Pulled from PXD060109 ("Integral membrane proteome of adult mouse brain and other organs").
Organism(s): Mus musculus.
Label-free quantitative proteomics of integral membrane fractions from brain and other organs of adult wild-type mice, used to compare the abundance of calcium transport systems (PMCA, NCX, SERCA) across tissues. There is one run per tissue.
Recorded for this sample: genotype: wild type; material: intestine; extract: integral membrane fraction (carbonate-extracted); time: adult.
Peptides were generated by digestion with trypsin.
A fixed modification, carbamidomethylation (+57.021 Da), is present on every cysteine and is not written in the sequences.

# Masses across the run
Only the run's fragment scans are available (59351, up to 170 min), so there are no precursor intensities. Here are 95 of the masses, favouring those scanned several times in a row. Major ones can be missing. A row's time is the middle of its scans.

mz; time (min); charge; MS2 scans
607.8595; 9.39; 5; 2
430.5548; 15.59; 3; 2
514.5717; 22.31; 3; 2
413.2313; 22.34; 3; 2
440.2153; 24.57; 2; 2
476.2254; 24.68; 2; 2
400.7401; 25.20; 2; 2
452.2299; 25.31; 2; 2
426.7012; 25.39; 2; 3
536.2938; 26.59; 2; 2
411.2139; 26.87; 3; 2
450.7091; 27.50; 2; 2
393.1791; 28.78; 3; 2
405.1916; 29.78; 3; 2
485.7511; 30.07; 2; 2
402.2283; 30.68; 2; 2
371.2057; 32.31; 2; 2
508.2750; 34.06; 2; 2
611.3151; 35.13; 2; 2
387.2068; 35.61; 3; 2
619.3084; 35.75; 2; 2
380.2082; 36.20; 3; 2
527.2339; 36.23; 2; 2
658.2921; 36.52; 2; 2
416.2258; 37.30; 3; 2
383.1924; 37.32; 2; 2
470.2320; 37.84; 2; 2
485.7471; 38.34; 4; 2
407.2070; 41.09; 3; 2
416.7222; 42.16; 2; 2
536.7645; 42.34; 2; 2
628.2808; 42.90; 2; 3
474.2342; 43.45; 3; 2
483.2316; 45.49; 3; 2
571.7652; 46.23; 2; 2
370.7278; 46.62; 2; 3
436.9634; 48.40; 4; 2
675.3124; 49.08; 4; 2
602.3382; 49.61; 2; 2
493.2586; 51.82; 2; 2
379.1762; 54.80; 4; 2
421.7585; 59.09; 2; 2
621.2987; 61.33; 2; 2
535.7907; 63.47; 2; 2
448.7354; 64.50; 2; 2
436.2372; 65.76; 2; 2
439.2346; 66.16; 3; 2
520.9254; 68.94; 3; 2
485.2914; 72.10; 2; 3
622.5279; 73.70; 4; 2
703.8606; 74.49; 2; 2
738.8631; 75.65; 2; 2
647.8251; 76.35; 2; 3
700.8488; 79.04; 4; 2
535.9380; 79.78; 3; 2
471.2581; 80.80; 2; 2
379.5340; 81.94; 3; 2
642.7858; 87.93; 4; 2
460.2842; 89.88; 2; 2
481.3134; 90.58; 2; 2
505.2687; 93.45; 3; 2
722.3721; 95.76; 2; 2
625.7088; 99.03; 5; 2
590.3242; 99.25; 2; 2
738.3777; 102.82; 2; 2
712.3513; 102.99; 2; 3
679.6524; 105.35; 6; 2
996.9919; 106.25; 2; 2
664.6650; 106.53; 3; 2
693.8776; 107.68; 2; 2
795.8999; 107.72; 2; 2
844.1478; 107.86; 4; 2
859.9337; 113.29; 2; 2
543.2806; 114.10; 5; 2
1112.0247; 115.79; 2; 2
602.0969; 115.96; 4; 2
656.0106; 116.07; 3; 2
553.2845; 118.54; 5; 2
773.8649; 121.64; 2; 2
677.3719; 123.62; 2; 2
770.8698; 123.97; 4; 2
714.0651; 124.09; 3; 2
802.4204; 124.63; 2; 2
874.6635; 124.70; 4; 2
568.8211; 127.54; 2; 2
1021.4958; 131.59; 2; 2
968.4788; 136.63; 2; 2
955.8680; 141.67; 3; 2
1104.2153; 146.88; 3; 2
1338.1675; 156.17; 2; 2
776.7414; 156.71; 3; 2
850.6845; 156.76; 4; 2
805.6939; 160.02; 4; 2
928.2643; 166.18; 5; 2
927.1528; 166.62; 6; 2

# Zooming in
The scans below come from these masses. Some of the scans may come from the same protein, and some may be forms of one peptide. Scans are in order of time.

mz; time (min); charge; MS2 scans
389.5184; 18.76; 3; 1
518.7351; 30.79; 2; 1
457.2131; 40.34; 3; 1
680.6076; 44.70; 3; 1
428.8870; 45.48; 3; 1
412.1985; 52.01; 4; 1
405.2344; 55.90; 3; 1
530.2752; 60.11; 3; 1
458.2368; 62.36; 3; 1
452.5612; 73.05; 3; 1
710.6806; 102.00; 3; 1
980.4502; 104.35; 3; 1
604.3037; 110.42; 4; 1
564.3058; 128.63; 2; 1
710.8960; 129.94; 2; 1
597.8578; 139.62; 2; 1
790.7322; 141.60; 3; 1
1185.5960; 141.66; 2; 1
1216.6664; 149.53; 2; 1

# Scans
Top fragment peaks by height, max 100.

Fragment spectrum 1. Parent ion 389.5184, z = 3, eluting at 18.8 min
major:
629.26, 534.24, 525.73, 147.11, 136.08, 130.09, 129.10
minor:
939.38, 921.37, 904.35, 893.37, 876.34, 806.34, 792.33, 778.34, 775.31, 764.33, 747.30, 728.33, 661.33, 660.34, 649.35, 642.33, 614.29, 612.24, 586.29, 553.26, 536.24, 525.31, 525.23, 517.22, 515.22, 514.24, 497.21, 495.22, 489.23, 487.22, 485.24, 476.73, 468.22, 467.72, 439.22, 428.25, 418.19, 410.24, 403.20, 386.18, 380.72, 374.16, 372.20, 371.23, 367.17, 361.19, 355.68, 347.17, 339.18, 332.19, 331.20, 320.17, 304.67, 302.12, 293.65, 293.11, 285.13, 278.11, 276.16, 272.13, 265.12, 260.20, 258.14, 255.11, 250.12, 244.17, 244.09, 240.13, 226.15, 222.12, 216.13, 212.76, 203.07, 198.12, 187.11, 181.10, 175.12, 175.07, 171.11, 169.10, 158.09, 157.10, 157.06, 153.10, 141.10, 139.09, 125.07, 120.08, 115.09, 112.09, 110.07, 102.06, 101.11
Possible peptides: {"VDRNENYEK": "high, 99%"}
From: Fatty acid-binding protein, intestinal (Fabp2, P55050)
Labelled peaks:
  147.11 y1
  276.16 y2
  439.22 y3
  553.26 y4
  476.73 y7^2+
  534.24 y8^2+
  485.24 b4
  614.29 b5
  728.33 b6
  129.10 y1-H2O
  130.09 y1-NH3
  258.14 y2-H2O
  536.24 y4-NH3
  778.34 y6-H2O
  467.72 y7-H2O^2+
  525.73 y8-NH3^2+
  468.22 b4-NH3
  187.11 a2
  586.29 a5
  386.18 int. DRN
  514.24 int. RNEN
  515.22 int. DRNE
  101.11 imm(K)
  102.06 imm(E)
  112.09 imm(R-NH3)
  136.08 imm(Y)

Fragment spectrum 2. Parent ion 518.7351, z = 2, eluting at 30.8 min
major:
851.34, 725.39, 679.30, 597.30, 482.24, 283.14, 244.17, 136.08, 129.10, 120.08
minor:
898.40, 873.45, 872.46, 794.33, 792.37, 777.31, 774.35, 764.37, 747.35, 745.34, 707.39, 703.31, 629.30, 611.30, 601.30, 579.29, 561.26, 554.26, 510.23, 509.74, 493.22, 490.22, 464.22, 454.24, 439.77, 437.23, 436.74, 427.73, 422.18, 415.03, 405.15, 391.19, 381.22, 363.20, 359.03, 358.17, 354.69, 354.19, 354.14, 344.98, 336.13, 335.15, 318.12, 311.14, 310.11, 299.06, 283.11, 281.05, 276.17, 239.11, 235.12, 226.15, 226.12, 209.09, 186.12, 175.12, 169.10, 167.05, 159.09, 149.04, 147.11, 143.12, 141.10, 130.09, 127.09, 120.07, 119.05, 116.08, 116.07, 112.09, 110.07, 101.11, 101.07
Possible peptides: {"GKGDWASCR": "fairly high, 90%"}
From: Ectonucleoside triphosphate diphosphohydrolase 7 (Entpd7, Q3TCT4)
Labelled peaks:
  175.12 y1
  335.15 y2
  422.18 y3
  493.22 y4
  679.30 y5
  794.33 y6
  851.34 y7
  490.22 y8^2+
  186.12 b2
  358.17 b4
  318.12 y2-NH3
  405.15 y3-NH3
  777.31 y6-NH3
  169.10 b2-NH3
  226.12 b3-NH3
  509.74 precursor-H2O^2+
  101.11 imm(K)
  112.09 imm(R-NH3)
  159.09 imm(W)

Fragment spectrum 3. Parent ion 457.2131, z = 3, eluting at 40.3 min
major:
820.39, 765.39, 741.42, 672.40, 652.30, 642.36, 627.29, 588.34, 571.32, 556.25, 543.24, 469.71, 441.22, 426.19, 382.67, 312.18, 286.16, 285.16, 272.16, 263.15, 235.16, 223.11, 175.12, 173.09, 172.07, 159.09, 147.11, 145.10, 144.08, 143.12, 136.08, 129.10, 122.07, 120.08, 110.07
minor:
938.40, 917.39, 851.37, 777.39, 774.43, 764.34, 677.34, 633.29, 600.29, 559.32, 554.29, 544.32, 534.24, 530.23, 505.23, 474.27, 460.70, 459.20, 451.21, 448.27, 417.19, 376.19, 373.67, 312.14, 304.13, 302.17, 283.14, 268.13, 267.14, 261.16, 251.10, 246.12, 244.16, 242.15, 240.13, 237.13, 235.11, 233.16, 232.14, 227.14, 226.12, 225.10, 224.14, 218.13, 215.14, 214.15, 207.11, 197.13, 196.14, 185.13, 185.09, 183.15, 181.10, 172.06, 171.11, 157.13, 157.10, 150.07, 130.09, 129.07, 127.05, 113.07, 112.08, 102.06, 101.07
Possible peptides: {"NGLFSSHADEHR": "high, 99%"}
From: Ectonucleoside triphosphate diphosphohydrolase 7 (Entpd7, Q3TCT4)
Labelled peaks:
  175.12 y1
  312.18 y2
  441.22 y3
  556.25 y4
  627.29 y5
  764.34 y6
  382.67 y6^2+
  851.37 y7
  426.19 y7^2+
  938.40 y8
  469.71 y8^2+
  543.24 y9^2+
  172.07 b2
  285.16 b3
  373.67 y6-H2O^2+
  417.19 y7-H2O^2+
  460.70 y8-H2O^2+
  534.24 y9-H2O^2+
  267.14 b3-H2O
  268.13 b3-NH3
  144.08 a2
  451.21 precursor-H2O^3+
  459.20 int. FSSH
  102.06 imm(E)
  110.07 imm(H)
  120.08 imm(F)

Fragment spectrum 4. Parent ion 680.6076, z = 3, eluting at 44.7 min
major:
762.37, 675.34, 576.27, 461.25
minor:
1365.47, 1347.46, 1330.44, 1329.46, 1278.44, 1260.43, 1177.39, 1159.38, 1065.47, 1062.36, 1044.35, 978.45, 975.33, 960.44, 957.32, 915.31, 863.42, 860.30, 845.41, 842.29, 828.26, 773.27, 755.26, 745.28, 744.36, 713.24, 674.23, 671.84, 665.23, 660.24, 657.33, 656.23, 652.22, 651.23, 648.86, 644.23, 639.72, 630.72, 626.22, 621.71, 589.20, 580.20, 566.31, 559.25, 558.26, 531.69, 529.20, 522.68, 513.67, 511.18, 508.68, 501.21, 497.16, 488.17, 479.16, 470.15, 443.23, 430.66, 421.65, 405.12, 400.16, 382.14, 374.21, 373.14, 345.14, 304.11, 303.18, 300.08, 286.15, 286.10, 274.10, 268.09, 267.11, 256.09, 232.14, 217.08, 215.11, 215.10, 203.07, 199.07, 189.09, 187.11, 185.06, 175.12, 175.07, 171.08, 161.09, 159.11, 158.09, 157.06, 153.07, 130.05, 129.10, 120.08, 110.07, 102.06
Possible peptides: {"FDHEDESDSDTSVDSAAGR": "high, 99%"}
From: Ectonucleoside triphosphate diphosphohydrolase 7 (Entpd7, Q3TCT4)
Labelled peaks:
  175.12 y1
  232.14 y2
  303.18 y3
  374.21 y4
  461.25 y5
  576.27 y6
  675.34 y7
  762.37 y8
  863.42 y9
  978.45 y10
  1065.47 y11
  400.16 b3
  529.20 b4
  644.23 b5
  773.27 b6
  860.30 b7
  430.66 b7^2+
  975.33 b8
  488.17 b8^2+
  1062.36 b9
  531.69 b9^2+
  1177.39 b10
  589.20 b10^2+
  1278.44 b11
  639.72 b11^2+
  1365.47 b12
  158.09 y1-NH3
  215.11 y2-NH3
  286.15 y3-NH3
  443.23 y5-H2O
  558.26 y6-H2O
  559.25 y6-NH3
  657.33 y7-H2O
  744.36 y8-H2O
  845.41 y9-H2O
  960.44 y10-H2O
  626.22 b5-H2O
  755.26 b6-H2O
  842.29 b7-H2O
  421.65 b7-H2O^2+
  957.32 b8-H2O
  479.16 b8-H2O^2+
  1044.35 b9-H2O
  522.68 b9-H2O^2+
  1159.38 b10-H2O
  580.20 b10-H2O^2+
  1260.43 b11-H2O
  630.72 b11-H2O^2+
  1347.46 b12-H2O
  674.23 b12-H2O^2+
  501.21 a4
  745.28 a6
  159.11 int. SV-CO
  161.09 int. TS-CO
  171.08 int. TS-H2O
  175.07 int. SD-CO
  185.06 int. SD-H2O
  187.11 int. SV
  189.09 int. TS
  199.07 int. ES-H2O
  203.07 int. SD
  215.10 int. VD
  217.08 int. ES
  256.09 int. DSA-H2O
  267.11 int. HE
  274.10 int. DSA
  286.10 int. SDT-H2O
  304.11 int. SDT
  345.14 int. DSAA
  405.12 int. SDSD
  497.16 int. DHED
  511.18 int. HEDE
  102.06 imm(E)
  110.07 imm(H)
  120.08 imm(F)

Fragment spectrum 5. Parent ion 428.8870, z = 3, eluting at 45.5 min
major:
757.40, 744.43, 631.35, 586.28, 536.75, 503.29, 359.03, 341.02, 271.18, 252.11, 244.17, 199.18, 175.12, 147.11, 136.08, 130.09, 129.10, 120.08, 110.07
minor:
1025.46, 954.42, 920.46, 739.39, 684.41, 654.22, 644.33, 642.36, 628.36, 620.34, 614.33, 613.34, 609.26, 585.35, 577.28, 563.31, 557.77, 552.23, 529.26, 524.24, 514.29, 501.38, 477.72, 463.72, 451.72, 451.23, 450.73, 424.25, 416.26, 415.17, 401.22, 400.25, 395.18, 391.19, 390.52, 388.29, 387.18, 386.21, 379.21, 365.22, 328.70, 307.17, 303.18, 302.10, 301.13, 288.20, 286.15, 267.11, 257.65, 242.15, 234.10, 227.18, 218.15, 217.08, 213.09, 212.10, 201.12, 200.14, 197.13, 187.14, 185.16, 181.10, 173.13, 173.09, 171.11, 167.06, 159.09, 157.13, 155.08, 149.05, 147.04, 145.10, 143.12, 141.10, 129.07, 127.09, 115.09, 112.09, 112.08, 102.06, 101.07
Possible peptides: {"IGGHYHGPTFAK": "high, 99%"}
From: Ectonucleoside triphosphate diphosphohydrolase 7 (Entpd7, Q3TCT4)
Labelled peaks:
  147.11 y1
  218.15 y2
  365.22 y3
  563.31 y5
  620.34 y6
  757.40 y7
  379.21 y7^2+
  920.46 y8
  529.26 y9^2+
  557.77 y10^2+
  586.28 y11^2+
  391.19 y11^3+
  171.11 b2
  129.10 y1-H2O
  130.09 y1-NH3
  201.12 y2-NH3
  739.39 y7-H2O
  577.28 y11-H2O^2+
  451.72 b9-H2O^2+
  143.12 a2
  200.14 a3
  252.11 int. GGH
  415.17 int. GGHY
  110.07 imm(H)
  120.08 imm(F)
  136.08 imm(Y)

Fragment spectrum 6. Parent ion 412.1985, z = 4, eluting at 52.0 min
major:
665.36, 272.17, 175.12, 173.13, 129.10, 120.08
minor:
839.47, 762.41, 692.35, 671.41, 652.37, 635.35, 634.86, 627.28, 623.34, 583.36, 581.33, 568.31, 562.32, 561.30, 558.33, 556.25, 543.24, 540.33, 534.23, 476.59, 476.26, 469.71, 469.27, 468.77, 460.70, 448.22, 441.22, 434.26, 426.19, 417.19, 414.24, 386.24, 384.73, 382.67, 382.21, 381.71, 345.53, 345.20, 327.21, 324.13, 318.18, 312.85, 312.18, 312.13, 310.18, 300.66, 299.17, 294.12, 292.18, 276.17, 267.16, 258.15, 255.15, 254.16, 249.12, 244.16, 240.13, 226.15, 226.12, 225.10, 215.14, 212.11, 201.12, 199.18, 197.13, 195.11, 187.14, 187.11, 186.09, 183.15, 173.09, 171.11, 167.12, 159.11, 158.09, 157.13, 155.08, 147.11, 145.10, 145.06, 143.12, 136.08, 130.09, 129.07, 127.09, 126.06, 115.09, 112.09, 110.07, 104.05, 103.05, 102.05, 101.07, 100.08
Compared with scan 3, this peptide measures about 276.15 Da heavier. The peaks in common include that scan's y2, y3, y4, y5, y6^2+, y7^2+, y8^2+ and y9^2+. Moved by the same mass: that scan's b2 to 448.22 (b4 here), b3 to 561.30 (b5 here).
Possible peptides: {"FKN[+0.9840]GLFSSHADEHR": "fairly high, 90%"}
From: Ectonucleoside triphosphate diphosphohydrolase 7 (Entpd7, Q3TCT4)
Labelled peaks:
  175.12 y1
  312.18 y2
  441.22 y3
  556.25 y4
  186.09 y4^3+
  627.28 y5
  382.67 y6^2+
  426.19 y7^2+
  469.71 y8^2+
  543.24 y9^2+
  276.17 b2
  448.22 b4
  561.30 b5
  158.09 y1-NH3
  212.11 y3-H2O^2+
  460.70 y8-H2O^2+
  534.23 y9-H2O^2+
  294.12 int. SSH-H2O
  312.13 int. SSH
  318.18 int. GLF
  324.13 int. HAD
  414.24 int. KN[+0.9840]GL
  102.05 imm(E)
  110.07 imm(H)
  112.09 imm(R-NH3)
  120.08 imm(F)

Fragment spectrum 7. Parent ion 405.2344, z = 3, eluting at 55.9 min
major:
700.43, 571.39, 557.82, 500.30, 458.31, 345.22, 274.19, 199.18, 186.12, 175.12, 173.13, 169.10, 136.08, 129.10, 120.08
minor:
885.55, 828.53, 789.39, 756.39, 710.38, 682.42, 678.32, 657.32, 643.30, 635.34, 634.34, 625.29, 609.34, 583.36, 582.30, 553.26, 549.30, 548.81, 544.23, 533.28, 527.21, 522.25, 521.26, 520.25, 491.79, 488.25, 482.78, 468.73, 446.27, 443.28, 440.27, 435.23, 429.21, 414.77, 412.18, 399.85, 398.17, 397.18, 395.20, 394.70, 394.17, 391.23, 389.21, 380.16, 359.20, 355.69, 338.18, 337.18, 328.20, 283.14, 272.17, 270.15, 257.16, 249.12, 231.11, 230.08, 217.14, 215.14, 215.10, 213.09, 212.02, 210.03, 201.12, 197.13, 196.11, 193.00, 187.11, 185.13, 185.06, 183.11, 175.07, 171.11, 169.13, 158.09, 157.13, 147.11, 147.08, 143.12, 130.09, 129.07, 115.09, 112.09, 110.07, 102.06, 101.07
Possible peptides: {"VDNGKELIAVR": "high, 99%"}
From: Fatty acid-binding protein, intestinal (Fabp2, P55050)
Labelled peaks:
  175.12 y1
  274.19 y2
  345.22 y3
  458.31 y4
  571.39 y5
  700.43 y6
  828.53 y7
  414.77 y7^2+
  885.55 y8
  443.28 y8^2+
  500.30 y9^2+
  557.82 y10^2+
  215.10 b2
  643.30 b6
  756.39 b7
  435.23 b8^2+
  158.09 y1-NH3
  257.16 y2-NH3
  328.20 y3-NH3
  682.42 y6-H2O
  491.79 y9-NH3^2+
  548.81 y10-H2O^2+
  549.30 y10-NH3^2+
  249.12 b5-NH3^2+
  625.29 b6-H2O
  187.11 a2
  143.12 int. AV-CO
  157.13 int. IA-CO
  171.11 int. AV
  185.13 int. IA
  186.12 int. GK
  230.08 int. DN
  429.21 int. NGKE
  102.06 imm(E)
  112.09 imm(R-NH3)

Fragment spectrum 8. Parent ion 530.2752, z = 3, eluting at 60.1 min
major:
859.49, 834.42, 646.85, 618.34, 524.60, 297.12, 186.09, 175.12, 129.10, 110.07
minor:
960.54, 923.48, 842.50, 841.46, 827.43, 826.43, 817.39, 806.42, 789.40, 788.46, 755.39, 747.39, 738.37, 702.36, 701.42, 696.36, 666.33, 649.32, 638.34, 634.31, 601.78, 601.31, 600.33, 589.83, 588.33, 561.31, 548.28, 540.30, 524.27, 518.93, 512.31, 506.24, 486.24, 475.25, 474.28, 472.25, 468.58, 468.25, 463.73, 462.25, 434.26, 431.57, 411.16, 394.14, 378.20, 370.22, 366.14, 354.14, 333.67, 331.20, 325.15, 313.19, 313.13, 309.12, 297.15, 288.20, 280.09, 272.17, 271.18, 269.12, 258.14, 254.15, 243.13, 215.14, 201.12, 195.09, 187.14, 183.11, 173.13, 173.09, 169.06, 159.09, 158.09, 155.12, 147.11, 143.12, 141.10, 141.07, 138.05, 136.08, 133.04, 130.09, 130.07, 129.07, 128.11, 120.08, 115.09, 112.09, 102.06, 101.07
Possible peptides: {"[-17.0265]-QGQGGVRPAHGSWLR": "high, 99%"}
From: Ectonucleoside triphosphate diphosphohydrolase 7 (Entpd7, Q3TCT4)
Labelled peaks:
  175.12 y1
  288.20 y2
  474.28 y3
  561.31 y4
  618.34 y5
  755.39 y6
  378.20 y6^2+
  826.43 y7
  923.48 y8
  462.25 y8^2+
  540.30 y9^2+
  589.83 y10^2+
  646.85 y12^2+
  431.57 y12^3+
  169.06 b2
  297.12 b3
  354.14 b4
  411.16 b5
  666.33 b7
  333.67 b7^2+
  834.42 b9
  486.24 b10^2+
  158.09 y1-NH3
  271.18 y2-NH3
  600.33 y5-H2O
  601.31 y5-NH3
  738.37 y6-NH3
  638.34 y12-NH3^2+
  702.36 y13-NH3^2+
  280.09 b3-NH3
  394.14 b5-NH3
  325.15 b7-NH3^2+
  817.39 b9-NH3
  506.24 b11-NH3^2+
  141.07 a2
  269.12 a3
  806.42 a9
  524.27 precursor-H2O^3+
  524.60 precursor-NH3^3+
  186.09 int. GQ
  195.09 int. HG
  370.22 int. GGVR
  101.07 imm(Q)
  110.07 imm(H)
  112.09 imm(R-NH3)
  159.09 imm(W)
  827.43 y7 13C

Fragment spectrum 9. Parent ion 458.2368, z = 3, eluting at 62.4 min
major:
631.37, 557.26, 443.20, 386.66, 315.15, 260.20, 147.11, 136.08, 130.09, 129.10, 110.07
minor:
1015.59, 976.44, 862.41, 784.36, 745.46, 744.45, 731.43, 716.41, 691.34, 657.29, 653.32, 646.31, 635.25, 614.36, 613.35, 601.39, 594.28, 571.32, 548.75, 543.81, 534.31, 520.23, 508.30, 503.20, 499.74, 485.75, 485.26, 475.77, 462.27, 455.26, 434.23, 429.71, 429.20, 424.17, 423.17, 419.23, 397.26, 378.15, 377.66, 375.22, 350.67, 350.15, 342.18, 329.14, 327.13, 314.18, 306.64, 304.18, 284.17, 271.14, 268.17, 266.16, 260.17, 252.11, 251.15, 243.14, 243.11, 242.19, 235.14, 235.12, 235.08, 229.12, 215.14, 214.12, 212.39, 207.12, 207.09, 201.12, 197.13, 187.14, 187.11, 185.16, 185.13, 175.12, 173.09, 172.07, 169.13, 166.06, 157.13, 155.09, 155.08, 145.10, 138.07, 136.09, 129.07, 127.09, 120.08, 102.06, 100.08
Possible peptides: {"HNGNPHDLLDIK": "high, 99%"}
From: Ectonucleoside triphosphate diphosphohydrolase 7 (Entpd7, Q3TCT4)
Labelled peaks:
  147.11 y1
  260.20 y2
  375.22 y3
  601.39 y5
  716.41 y6
  475.77 y8^2+
  252.11 b2
  423.17 b4
  520.23 b5
  657.29 b6
  329.14 b6^2+
  386.66 b7^2+
  443.20 b8^2+
  499.74 b9^2+
  557.26 b10^2+
  129.10 y1-H2O
  130.09 y1-NH3
  242.19 y2-H2O
  235.08 b2-NH3
  503.20 b5-NH3
  377.66 b7-H2O^2+
  378.15 b7-NH3^2+
  548.75 b10-NH3^2+
  172.07 int. NG
  201.12 int. DL-CO
  207.12 int. PH-CO
  229.12 int. DL
  235.12 int. PH
  350.15 int. PHD
  691.34 int. PHDLLD
  110.07 imm(H)

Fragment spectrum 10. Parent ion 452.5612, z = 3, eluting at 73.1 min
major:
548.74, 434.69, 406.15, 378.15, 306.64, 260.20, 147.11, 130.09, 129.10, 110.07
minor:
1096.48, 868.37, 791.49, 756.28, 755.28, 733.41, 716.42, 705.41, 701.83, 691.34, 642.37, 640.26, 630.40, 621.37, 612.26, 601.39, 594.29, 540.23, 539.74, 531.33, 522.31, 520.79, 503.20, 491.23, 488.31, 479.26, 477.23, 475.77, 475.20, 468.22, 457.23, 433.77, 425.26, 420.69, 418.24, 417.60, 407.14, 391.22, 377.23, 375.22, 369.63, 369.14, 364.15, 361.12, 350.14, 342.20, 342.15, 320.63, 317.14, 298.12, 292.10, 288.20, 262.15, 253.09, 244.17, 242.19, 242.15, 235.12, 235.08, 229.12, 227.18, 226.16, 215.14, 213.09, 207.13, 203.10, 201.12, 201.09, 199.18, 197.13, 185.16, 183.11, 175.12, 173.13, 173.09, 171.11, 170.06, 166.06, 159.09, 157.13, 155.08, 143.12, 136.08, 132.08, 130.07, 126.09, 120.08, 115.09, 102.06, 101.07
Compared with scan 9, the neutral mass is about 17.03 Da lighter. The peaks in common include that scan's y1, y2, y3, y5, y6 and y8^2+. Moved by the same mass, divided by the ion's charge: that scan's b2 to 235.08, b4 to 406.15, b5 to 503.20, b6 to 640.26, b6^2+ to 320.63.
Possible peptides: {"HN[-17.0265]GNPHDLLDIK": "medium, 65%", "HNGN[-17.0265]PHDLLDIK": "very low, 5%"}
From: Ectonucleoside triphosphate diphosphohydrolase 7 (Entpd7, Q3TCT4), if the peptide is right
Labelled peaks, taking the likeliest candidate:
  147.11 y1
  260.20 y2
  375.22 y3
  488.31 y4
  601.39 y5
  716.42 y6
  475.77 y8^2+
  235.08 b2
  292.10 b3
  406.15 b4
  503.20 b5
  640.26 b6
  320.63 b6^2+
  755.28 b7
  378.15 b7^2+
  868.37 b8
  434.69 b8^2+
  491.23 b9^2+
  1096.48 b10
  548.74 b10^2+
  129.10 y1-H2O
  130.09 y1-NH3
  242.19 y2-H2O
  418.24 y7-H2O^2+
  369.14 b7-H2O^2+
  369.63 b7-NH3^2+
  539.74 b10-H2O^2+
  540.23 b10-NH3^2+
  475.20 a5
  612.26 a6
  199.18 int. LL-CO
  201.12 int. DL-CO
  227.18 int. LL
  229.12 int. DL
  235.12 int. PH
  253.09 int. HD
  342.20 int. DLL
  350.14 int. PHD
  457.23 int. DLLD
  479.26 int. HDLL
  691.34 int. PHDLLD
  110.07 imm(H)

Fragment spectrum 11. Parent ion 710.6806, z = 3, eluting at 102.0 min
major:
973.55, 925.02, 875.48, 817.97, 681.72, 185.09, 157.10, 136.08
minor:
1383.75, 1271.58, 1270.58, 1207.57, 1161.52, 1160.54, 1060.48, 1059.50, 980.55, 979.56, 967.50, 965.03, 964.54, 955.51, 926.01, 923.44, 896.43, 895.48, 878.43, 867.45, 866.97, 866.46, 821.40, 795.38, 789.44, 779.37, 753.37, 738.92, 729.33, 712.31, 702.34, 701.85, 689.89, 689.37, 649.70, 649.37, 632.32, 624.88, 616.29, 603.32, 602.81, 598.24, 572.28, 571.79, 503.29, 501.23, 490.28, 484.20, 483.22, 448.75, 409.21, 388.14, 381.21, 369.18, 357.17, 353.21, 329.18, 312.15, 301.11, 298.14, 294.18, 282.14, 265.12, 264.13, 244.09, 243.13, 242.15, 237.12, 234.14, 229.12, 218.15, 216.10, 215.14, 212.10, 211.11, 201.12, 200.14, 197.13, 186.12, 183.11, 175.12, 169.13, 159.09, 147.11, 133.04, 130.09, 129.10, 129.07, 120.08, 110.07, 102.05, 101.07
Possible peptides: {"EVSGNELIQTYTYEGVEAK": "high, 99%"}
From: Fatty acid-binding protein, intestinal (Fabp2, P55050)
Labelled peaks:
  147.11 y1
  218.15 y2
  503.29 y5
  632.32 y6
  795.38 y7
  896.43 y8
  1059.50 y9
  1160.54 y10
  229.12 b2
  729.33 b7
  129.10 y1-H2O
  130.09 y1-NH3
  200.14 y2-H2O
  329.18 y3-H2O
  878.43 y8-H2O
  1270.58 y11-H2O
  1271.58 y11-NH3
  211.11 b2-H2O
  298.14 b3-H2O
  598.24 b6-H2O
  712.31 b7-NH3
  102.05 a1
  201.12 a2
  101.07 imm(Q)
  136.08 imm(Y)

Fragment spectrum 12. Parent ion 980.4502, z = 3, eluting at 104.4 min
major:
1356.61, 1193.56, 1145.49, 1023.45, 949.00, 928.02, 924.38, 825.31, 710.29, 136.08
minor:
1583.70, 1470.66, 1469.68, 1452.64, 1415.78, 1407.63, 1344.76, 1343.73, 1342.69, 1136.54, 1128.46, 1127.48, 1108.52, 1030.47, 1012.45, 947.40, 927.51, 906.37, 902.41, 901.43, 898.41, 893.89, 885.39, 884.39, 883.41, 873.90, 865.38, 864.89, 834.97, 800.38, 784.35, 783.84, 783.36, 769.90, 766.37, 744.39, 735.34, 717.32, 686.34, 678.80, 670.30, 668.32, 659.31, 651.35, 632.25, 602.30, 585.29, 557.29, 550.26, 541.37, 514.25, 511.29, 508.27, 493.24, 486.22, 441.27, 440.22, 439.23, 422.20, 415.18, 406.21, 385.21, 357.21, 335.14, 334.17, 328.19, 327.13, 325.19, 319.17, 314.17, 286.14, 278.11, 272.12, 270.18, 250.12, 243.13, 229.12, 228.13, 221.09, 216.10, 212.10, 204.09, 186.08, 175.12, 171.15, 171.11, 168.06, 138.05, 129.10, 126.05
Possible peptides: {"VGDLEATNTEDPNLNYGLVVDCGSSGSR": "high, 99%"}
From: Ectonucleoside triphosphate diphosphohydrolase 7 (Entpd7, Q3TCT4)
Labelled peaks:
  175.12 y1
  319.17 y3
  406.21 y4
  493.24 y5
  550.26 y6
  710.29 y7
  825.31 y8
  924.38 y9
  1023.45 y10
  1136.54 y11
  1193.56 y12
  1470.66 y14
  272.12 b3
  385.21 b4
  514.25 b5
  585.29 b6
  686.34 b7
  800.38 b8
  901.43 b9
  1030.47 b10
  1145.49 b11
  1469.68 b14
  1583.70 b15
  906.37 y9-H2O
  670.30 y13-NH3^2+
  668.32 b7-H2O
  883.41 b9-H2O
  1012.45 b10-H2O
  1127.48 b11-H2O
  1452.64 b14-NH3
  129.10 a2
  357.21 a4
  171.11 int. GL
  212.10 int. PN
  216.10 int. TN
  221.09 int. YG
  228.13 int. NL
  229.12 int. DL
  243.13 int. LE
  250.12 int. NY-CO
  270.18 int. GLV
  278.11 int. NY
  286.14 int. GDL
  314.17 int. LEA
  325.19 int. PNL
  327.13 int. DPN
  334.17 int. YGL
  335.14 int. NYG
  415.18 int. GDLE
  439.23 int. PNLN
  440.22 int. DPNL
  602.30 int. PNLNY
  659.31 int. PNLNYG
  136.08 imm(Y)

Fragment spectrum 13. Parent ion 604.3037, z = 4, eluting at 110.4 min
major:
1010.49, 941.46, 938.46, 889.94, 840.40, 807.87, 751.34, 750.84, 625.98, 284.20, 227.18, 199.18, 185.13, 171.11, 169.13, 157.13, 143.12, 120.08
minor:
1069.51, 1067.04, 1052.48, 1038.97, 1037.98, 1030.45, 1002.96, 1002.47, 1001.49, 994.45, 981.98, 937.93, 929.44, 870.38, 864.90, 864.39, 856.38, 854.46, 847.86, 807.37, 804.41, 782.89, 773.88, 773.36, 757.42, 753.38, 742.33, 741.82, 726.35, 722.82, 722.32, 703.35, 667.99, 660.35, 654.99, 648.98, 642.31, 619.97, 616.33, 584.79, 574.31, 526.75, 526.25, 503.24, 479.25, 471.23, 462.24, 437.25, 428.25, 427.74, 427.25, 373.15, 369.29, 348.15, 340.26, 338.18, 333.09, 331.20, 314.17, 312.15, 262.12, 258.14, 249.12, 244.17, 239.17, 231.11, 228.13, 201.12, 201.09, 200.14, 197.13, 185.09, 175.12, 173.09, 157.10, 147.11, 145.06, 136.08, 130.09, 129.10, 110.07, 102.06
Possible peptides: {"ILLAEFNLGCDVQHTEHVYR": "high, 99%"}
From: Ectonucleoside triphosphate diphosphohydrolase 7 (Entpd7, Q3TCT4)
Labelled peaks:
  175.12 y1
  338.18 y2
  437.25 y3
  574.31 y4
  703.35 y5
  804.41 y6
  941.46 y7
  471.23 y7^2+
  1069.51 y8
  584.79 y9^2+
  642.31 y10^2+
  722.32 y11^2+
  750.84 y12^2+
  807.37 y13^2+
  864.39 y14^2+
  937.93 y15^2+
  1037.98 y17^2+
  227.18 b2
  340.26 b3
  1052.48 y8-NH3
  526.25 y8-H2O^2+
  526.75 y8-NH3^2+
  741.82 y12-H2O^2+
  742.33 y12-NH3^2+
  199.18 a2
  314.17 int. LAE
  333.09 int. GCD
  348.15 int. AEF
  427.25 int. LLAE
  102.06 imm(E)
  110.07 imm(H)
  120.08 imm(F)
  136.08 imm(Y)
  722.82 y11^2+ 13C
  751.34 y12^2+ 13C
  807.87 y13^2+ 13C
Probable second peptide in the scan: VALIGSPVDLTYRYDHLGDSPK, charge 4, m/z 604.82; its peaks: y1 147.11, b2 171.11, y2 244.17, b3 284.20, y3 331.20, y5 503.24, y6 616.33, y7 753.38

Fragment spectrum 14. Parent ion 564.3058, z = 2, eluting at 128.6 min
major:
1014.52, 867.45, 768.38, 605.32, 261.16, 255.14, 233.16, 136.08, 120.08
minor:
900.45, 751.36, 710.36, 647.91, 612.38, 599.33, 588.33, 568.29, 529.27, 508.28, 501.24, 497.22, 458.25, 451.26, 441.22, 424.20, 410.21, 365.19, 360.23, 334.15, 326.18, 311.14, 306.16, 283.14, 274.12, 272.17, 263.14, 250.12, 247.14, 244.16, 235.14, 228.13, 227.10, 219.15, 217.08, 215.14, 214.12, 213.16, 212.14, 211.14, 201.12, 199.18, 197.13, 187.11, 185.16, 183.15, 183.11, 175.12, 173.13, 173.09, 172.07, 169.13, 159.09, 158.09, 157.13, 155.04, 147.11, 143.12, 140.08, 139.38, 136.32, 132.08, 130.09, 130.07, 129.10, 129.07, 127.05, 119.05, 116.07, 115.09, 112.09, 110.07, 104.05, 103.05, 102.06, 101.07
Possible peptides: {"IFVYFWPR": "high, 99%"}
From: Ectonucleoside triphosphate diphosphohydrolase 7 (Entpd7, Q3TCT4)
Labelled peaks:
  175.12 y1
  272.17 y2
  458.25 y3
  605.32 y4
  768.38 y5
  867.45 y6
  1014.52 y7
  261.16 b2
  360.23 b3
  158.09 y1-NH3
  255.14 y2-NH3
  441.22 y3-NH3
  233.16 a2
  219.15 int. FV-CO
  235.14 int. VY-CO
  247.14 int. FV
  263.14 int. VY
  283.14 int. YF-CO
  311.14 int. YF
  410.21 int. FVY
  112.09 imm(R-NH3)
  120.08 imm(F)
  136.08 imm(Y)
  159.09 imm(W)

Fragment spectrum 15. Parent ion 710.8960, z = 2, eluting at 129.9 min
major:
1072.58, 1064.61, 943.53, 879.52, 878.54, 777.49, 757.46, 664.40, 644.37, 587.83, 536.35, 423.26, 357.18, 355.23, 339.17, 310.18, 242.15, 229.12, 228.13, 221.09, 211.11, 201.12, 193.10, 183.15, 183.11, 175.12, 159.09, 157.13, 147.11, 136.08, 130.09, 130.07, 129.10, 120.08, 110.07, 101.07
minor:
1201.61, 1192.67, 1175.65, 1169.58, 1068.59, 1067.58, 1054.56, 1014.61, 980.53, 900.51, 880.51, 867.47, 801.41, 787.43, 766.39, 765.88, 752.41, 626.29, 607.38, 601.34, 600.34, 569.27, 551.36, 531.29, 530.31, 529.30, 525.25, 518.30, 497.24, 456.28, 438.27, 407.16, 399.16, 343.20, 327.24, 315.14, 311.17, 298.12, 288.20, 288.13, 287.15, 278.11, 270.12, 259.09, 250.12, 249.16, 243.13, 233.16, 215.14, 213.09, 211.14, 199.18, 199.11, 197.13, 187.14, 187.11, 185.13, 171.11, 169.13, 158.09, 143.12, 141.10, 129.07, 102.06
Possible peptides: {"EVQWTLGAILYK": "high, 99%"}
From: Ectonucleoside triphosphate diphosphohydrolase 7 (Entpd7, Q3TCT4)
Labelled peaks:
  147.11 y1
  310.18 y2
  423.26 y3
  536.35 y4
  607.38 y5
  664.40 y6
  777.49 y7
  878.54 y8
  1064.61 y9
  1192.67 y10
  229.12 b2
  357.18 b3
  129.10 y1-H2O
  130.09 y1-NH3
  1175.65 y10-NH3
  587.83 y10-H2O^2+
  211.11 b2-H2O
  339.17 b3-H2O
  525.25 b4-H2O
  626.29 b5-H2O
  980.53 b9-H2O
  102.06 a1
  201.12 a2
  129.07 int. GA
  143.12 int. LG-CO
  157.13 int. AI-CO
  171.11 int. LG
  185.13 int. AI
  187.14 int. TL-CO
  197.13 int. TL-H2O
  215.14 int. TL
  228.13 int. VQ
  242.15 int. LGA
  270.12 int. WT-H2O
  287.15 int. QW-CO
  288.13 int. WT
  315.14 int. QW
  343.20 int. TLGA
  355.23 int. LGAI
  101.07 imm(Q)
  136.08 imm(Y)
  159.09 imm(W)

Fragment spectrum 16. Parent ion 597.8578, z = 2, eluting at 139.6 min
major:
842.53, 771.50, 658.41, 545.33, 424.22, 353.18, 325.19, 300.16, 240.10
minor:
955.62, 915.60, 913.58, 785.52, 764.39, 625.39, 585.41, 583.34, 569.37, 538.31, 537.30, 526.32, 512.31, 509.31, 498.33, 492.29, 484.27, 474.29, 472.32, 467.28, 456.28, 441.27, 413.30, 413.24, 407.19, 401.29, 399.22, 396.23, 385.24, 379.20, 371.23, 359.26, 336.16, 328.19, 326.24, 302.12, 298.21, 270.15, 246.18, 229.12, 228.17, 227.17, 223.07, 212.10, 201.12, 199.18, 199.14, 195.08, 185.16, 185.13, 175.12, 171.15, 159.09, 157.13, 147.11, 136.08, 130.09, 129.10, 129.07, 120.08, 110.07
Possible peptides: {"[-17.0265]-QQLAILADLVK": "high, 99%"}
From: Ectonucleoside triphosphate diphosphohydrolase 7 (Entpd7, Q3TCT4)
Labelled peaks:
  147.11 y1
  246.18 y2
  359.26 y3
  474.29 y4
  545.33 y5
  658.41 y6
  771.50 y7
  842.53 y8
  955.62 y9
  240.10 b2
  353.18 b3
  424.22 b4
  537.30 b5
  129.10 y1-H2O
  130.09 y1-NH3
  228.17 y2-H2O
  456.28 y4-H2O
  223.07 b2-NH3
  336.16 b3-NH3
  407.19 b4-NH3
  212.10 a2
  325.19 a3
  396.23 a4
  509.31 a5
  157.13 int. LA-CO
  185.13 int. LA
  199.18 int. IL-CO
  201.12 int. DL-CO
  227.17 int. IL
  229.12 int. DL
  298.21 int. LAI
  300.16 int. LAD
  328.19 int. DLV
  399.22 int. ADLV
  413.24 int. ILAD

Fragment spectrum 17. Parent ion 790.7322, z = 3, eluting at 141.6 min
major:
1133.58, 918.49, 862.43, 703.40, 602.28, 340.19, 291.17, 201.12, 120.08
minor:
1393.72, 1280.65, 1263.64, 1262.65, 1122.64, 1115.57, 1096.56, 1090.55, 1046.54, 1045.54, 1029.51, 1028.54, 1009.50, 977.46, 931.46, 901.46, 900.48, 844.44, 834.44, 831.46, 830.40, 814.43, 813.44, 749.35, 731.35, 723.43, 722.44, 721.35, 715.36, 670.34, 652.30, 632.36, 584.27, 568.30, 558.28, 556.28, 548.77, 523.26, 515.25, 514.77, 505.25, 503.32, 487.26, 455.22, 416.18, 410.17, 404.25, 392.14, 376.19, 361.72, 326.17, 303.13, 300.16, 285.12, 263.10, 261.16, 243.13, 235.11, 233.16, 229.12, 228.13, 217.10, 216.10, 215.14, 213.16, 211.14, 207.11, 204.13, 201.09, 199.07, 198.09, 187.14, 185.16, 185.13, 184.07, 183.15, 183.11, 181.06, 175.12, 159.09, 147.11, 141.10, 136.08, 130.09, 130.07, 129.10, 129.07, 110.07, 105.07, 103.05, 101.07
Possible peptides: {"DLPLEFDFLFSQSQAEVISGK": "high, 99%"}
From: Ectonucleoside triphosphate diphosphohydrolase 7 (Entpd7, Q3TCT4)
Labelled peaks:
  147.11 y1
  204.13 y2
  291.17 y3
  404.25 y4
  503.32 y5
  632.36 y6
  703.40 y7
  831.46 y8
  918.49 y9
  1046.54 y10
  1133.58 y11
  1280.65 y12
  1393.72 y13
  229.12 b2
  326.17 b3
  568.30 b5
  715.36 b6
  830.40 b7
  977.46 b8
  1090.55 b9
  129.10 y1-H2O
  130.09 y1-NH3
  813.44 y8-H2O
  814.43 y8-NH3
  900.48 y9-H2O
  901.46 y9-NH3
  1028.54 y10-H2O
  1029.51 y10-NH3
  514.77 y10-H2O^2+
  1115.57 y11-H2O
  558.28 y11-H2O^2+
  1262.65 y12-H2O
  1263.64 y12-NH3
  201.12 a2
  183.15 int. LP-CO
  185.16 int. VI-CO
  198.09 int. SQ-H2O
  201.09 int. AE
  207.11 int. FS-CO
  211.14 int. LP
  213.16 int. VI
  215.14 int. LE-CO
  216.10 int. SQ
  217.10 int. FS-H2O
  233.16 int. FL-CO
  235.11 int. FS
  243.13 int. LE
  261.16 int. FL
  263.10 int. FD
  285.12 int. SQS-H2O
  300.16 int. AEV
  303.13 int. SQS
  340.19 int. PLE
  376.19 int. DFL
  392.14 int. EFD
  416.18 int. SQAE
  487.26 int. PLEF
  523.26 int. FDFL
  602.28 int. PLEFD
  749.35 int. PLEFDF
  101.07 imm(Q)
  120.08 imm(F)

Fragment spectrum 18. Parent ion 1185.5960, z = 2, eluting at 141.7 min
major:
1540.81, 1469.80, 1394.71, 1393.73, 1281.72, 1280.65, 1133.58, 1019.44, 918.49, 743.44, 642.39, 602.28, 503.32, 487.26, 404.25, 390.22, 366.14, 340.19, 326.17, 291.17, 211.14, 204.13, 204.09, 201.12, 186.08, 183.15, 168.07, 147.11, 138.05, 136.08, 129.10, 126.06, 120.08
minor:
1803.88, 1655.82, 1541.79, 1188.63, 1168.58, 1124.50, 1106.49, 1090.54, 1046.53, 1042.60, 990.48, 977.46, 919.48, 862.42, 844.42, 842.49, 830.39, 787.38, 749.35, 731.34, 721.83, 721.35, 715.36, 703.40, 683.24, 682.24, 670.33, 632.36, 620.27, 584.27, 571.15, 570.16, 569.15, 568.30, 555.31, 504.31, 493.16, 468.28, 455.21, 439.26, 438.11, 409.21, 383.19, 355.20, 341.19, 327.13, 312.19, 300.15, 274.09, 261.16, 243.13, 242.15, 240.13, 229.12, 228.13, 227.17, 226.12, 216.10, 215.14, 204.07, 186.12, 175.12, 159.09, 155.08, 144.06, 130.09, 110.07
The same neutral mass as scan 17, at another charge and at about the same time. Shared peaks include that scan's y4, y5, y6, y7, y9, y11, y12 and y13.
Possible peptides: {"DLPLEFDFLFSQSQAEVISGK": "high, 99%"}
From: Ectonucleoside triphosphate diphosphohydrolase 7 (Entpd7, Q3TCT4)
Labelled peaks:
  147.11 y1
  204.13 y2
  291.17 y3
  404.25 y4
  503.32 y5
  632.36 y6
  703.40 y7
  918.49 y9
  1133.58 y11
  1280.65 y12
  1393.73 y13
  1540.81 y14
  1655.82 y15
  229.12 b2
  326.17 b3
  439.26 b4
  568.30 b5
  830.39 b7
  977.46 b8
  1090.54 b9
  129.10 y1-H2O
  130.09 y1-NH3
  186.12 y2-H2O
  201.12 a2
  300.15 int. AEV
  340.19 int. PLE
  487.26 int. PLEF
  602.28 int. PLEFD
  749.35 int. PLEFDF
  120.08 imm(F)

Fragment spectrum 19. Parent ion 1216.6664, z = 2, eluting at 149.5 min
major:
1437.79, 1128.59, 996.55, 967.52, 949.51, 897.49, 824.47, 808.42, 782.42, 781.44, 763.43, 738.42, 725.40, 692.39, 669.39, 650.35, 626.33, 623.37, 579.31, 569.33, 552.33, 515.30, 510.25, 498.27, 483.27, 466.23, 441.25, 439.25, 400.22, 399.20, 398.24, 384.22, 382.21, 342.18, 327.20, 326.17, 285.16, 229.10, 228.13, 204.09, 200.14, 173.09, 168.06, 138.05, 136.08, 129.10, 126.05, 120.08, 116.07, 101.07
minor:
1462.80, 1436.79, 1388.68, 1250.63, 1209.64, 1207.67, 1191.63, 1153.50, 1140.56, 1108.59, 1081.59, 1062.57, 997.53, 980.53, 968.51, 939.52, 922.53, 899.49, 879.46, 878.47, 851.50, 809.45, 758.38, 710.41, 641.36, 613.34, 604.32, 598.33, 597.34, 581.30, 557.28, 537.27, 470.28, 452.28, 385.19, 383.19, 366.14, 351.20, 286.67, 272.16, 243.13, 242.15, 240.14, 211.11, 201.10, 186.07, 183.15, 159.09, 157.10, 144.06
Possible peptides: {"ASAPLDLLWIEQVVPMIGVQVGP": "fairly high, 90%"}
From: Ectonucleoside triphosphate diphosphohydrolase 7 (Entpd7, Q3TCT4)
Labelled peaks:
  116.07 y1
  173.09 y2
  272.16 y3
  400.22 y4
  669.39 y7
  897.49 y9
  996.55 y10
  781.44 b8
  967.52 b9
  1209.64 b11
  1436.79 b13
  382.21 y4-H2O
  383.19 y4-NH3
  537.27 b6-H2O
  650.35 b7-H2O
  763.43 b8-H2O
  949.51 b9-H2O
  1191.63 b11-H2O
  1207.67 precursor-H2O^2+
  285.16 int. GVQ
  326.17 int. PLD
  327.20 int. QVV
  342.18 int. PMI
  384.22 int. GVQV
  398.24 int. IGVQ
  399.20 int. PMIG
  439.25 int. PLDL
  441.25 int. VPMI
  552.33 int. PLDLL
  626.33 int. PMIGVQ
  738.42 int. PLDLLW
  101.07 imm(Q)
  159.09 imm(W)
  1437.79 b13 13C

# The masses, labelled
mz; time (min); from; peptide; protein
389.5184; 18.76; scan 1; VDRNENYEK; Fabp2
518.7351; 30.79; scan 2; GKGDWASCR; Entpd7
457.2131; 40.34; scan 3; NGLFSSHADEHR; Entpd7
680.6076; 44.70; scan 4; FDHEDESDSDTSVDSAAGR; Entpd7
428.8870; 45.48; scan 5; IGGHYHGPTFAK; Entpd7
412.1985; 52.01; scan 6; FKN[+0.9840]GLFSSHADEHR; Entpd7
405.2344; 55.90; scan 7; VDNGKELIAVR; Fabp2
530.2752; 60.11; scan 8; [-17.0265]-QGQGGVRPAHGSWLR; Entpd7
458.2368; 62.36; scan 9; HNGNPHDLLDIK; Entpd7
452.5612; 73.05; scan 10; HN[-17.0265]GNPHDLLDIK (uncertain); Entpd7, if the peptide is right
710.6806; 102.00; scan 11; EVSGNELIQTYTYEGVEAK; Fabp2
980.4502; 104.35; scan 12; VGDLEATNTEDPNLNYGLVVDCGSSGSR; Entpd7
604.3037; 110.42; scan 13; ILLAEFNLGCDVQHTEHVYR; Entpd7
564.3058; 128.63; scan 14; IFVYFWPR; Entpd7
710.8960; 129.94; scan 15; EVQWTLGAILYK; Entpd7
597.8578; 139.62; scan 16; [-17.0265]-QQLAILADLVK; Entpd7
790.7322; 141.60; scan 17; DLPLEFDFLFSQSQAEVISGK; Entpd7
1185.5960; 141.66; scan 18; DLPLEFDFLFSQSQAEVISGK; Entpd7
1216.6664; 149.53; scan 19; ASAPLDLLWIEQVVPMIGVQVGP; Entpd7

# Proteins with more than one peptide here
- Scans 1, 7 and 11: 3 peptides of Fatty acid-binding protein, intestinal (Fabp2, P55050). These scans cover residues 9-17 and 97-126 of its 132 residues.
- Scans 2, 3, 4, 5, 6, 8, 9, 12, 13, 14, 15, 16, 17, 18 and 19: 14 peptides of Ectonucleoside triphosphate diphosphohydrolase 7 (Entpd7, Q3TCT4). These scans cover residues 69-116, 184-215, 232-250, 287-306, 375-383, 431-442, 459-472, 510-521, 532-546 and 584-606 of its 606 residues. Scan 10 may belong here too.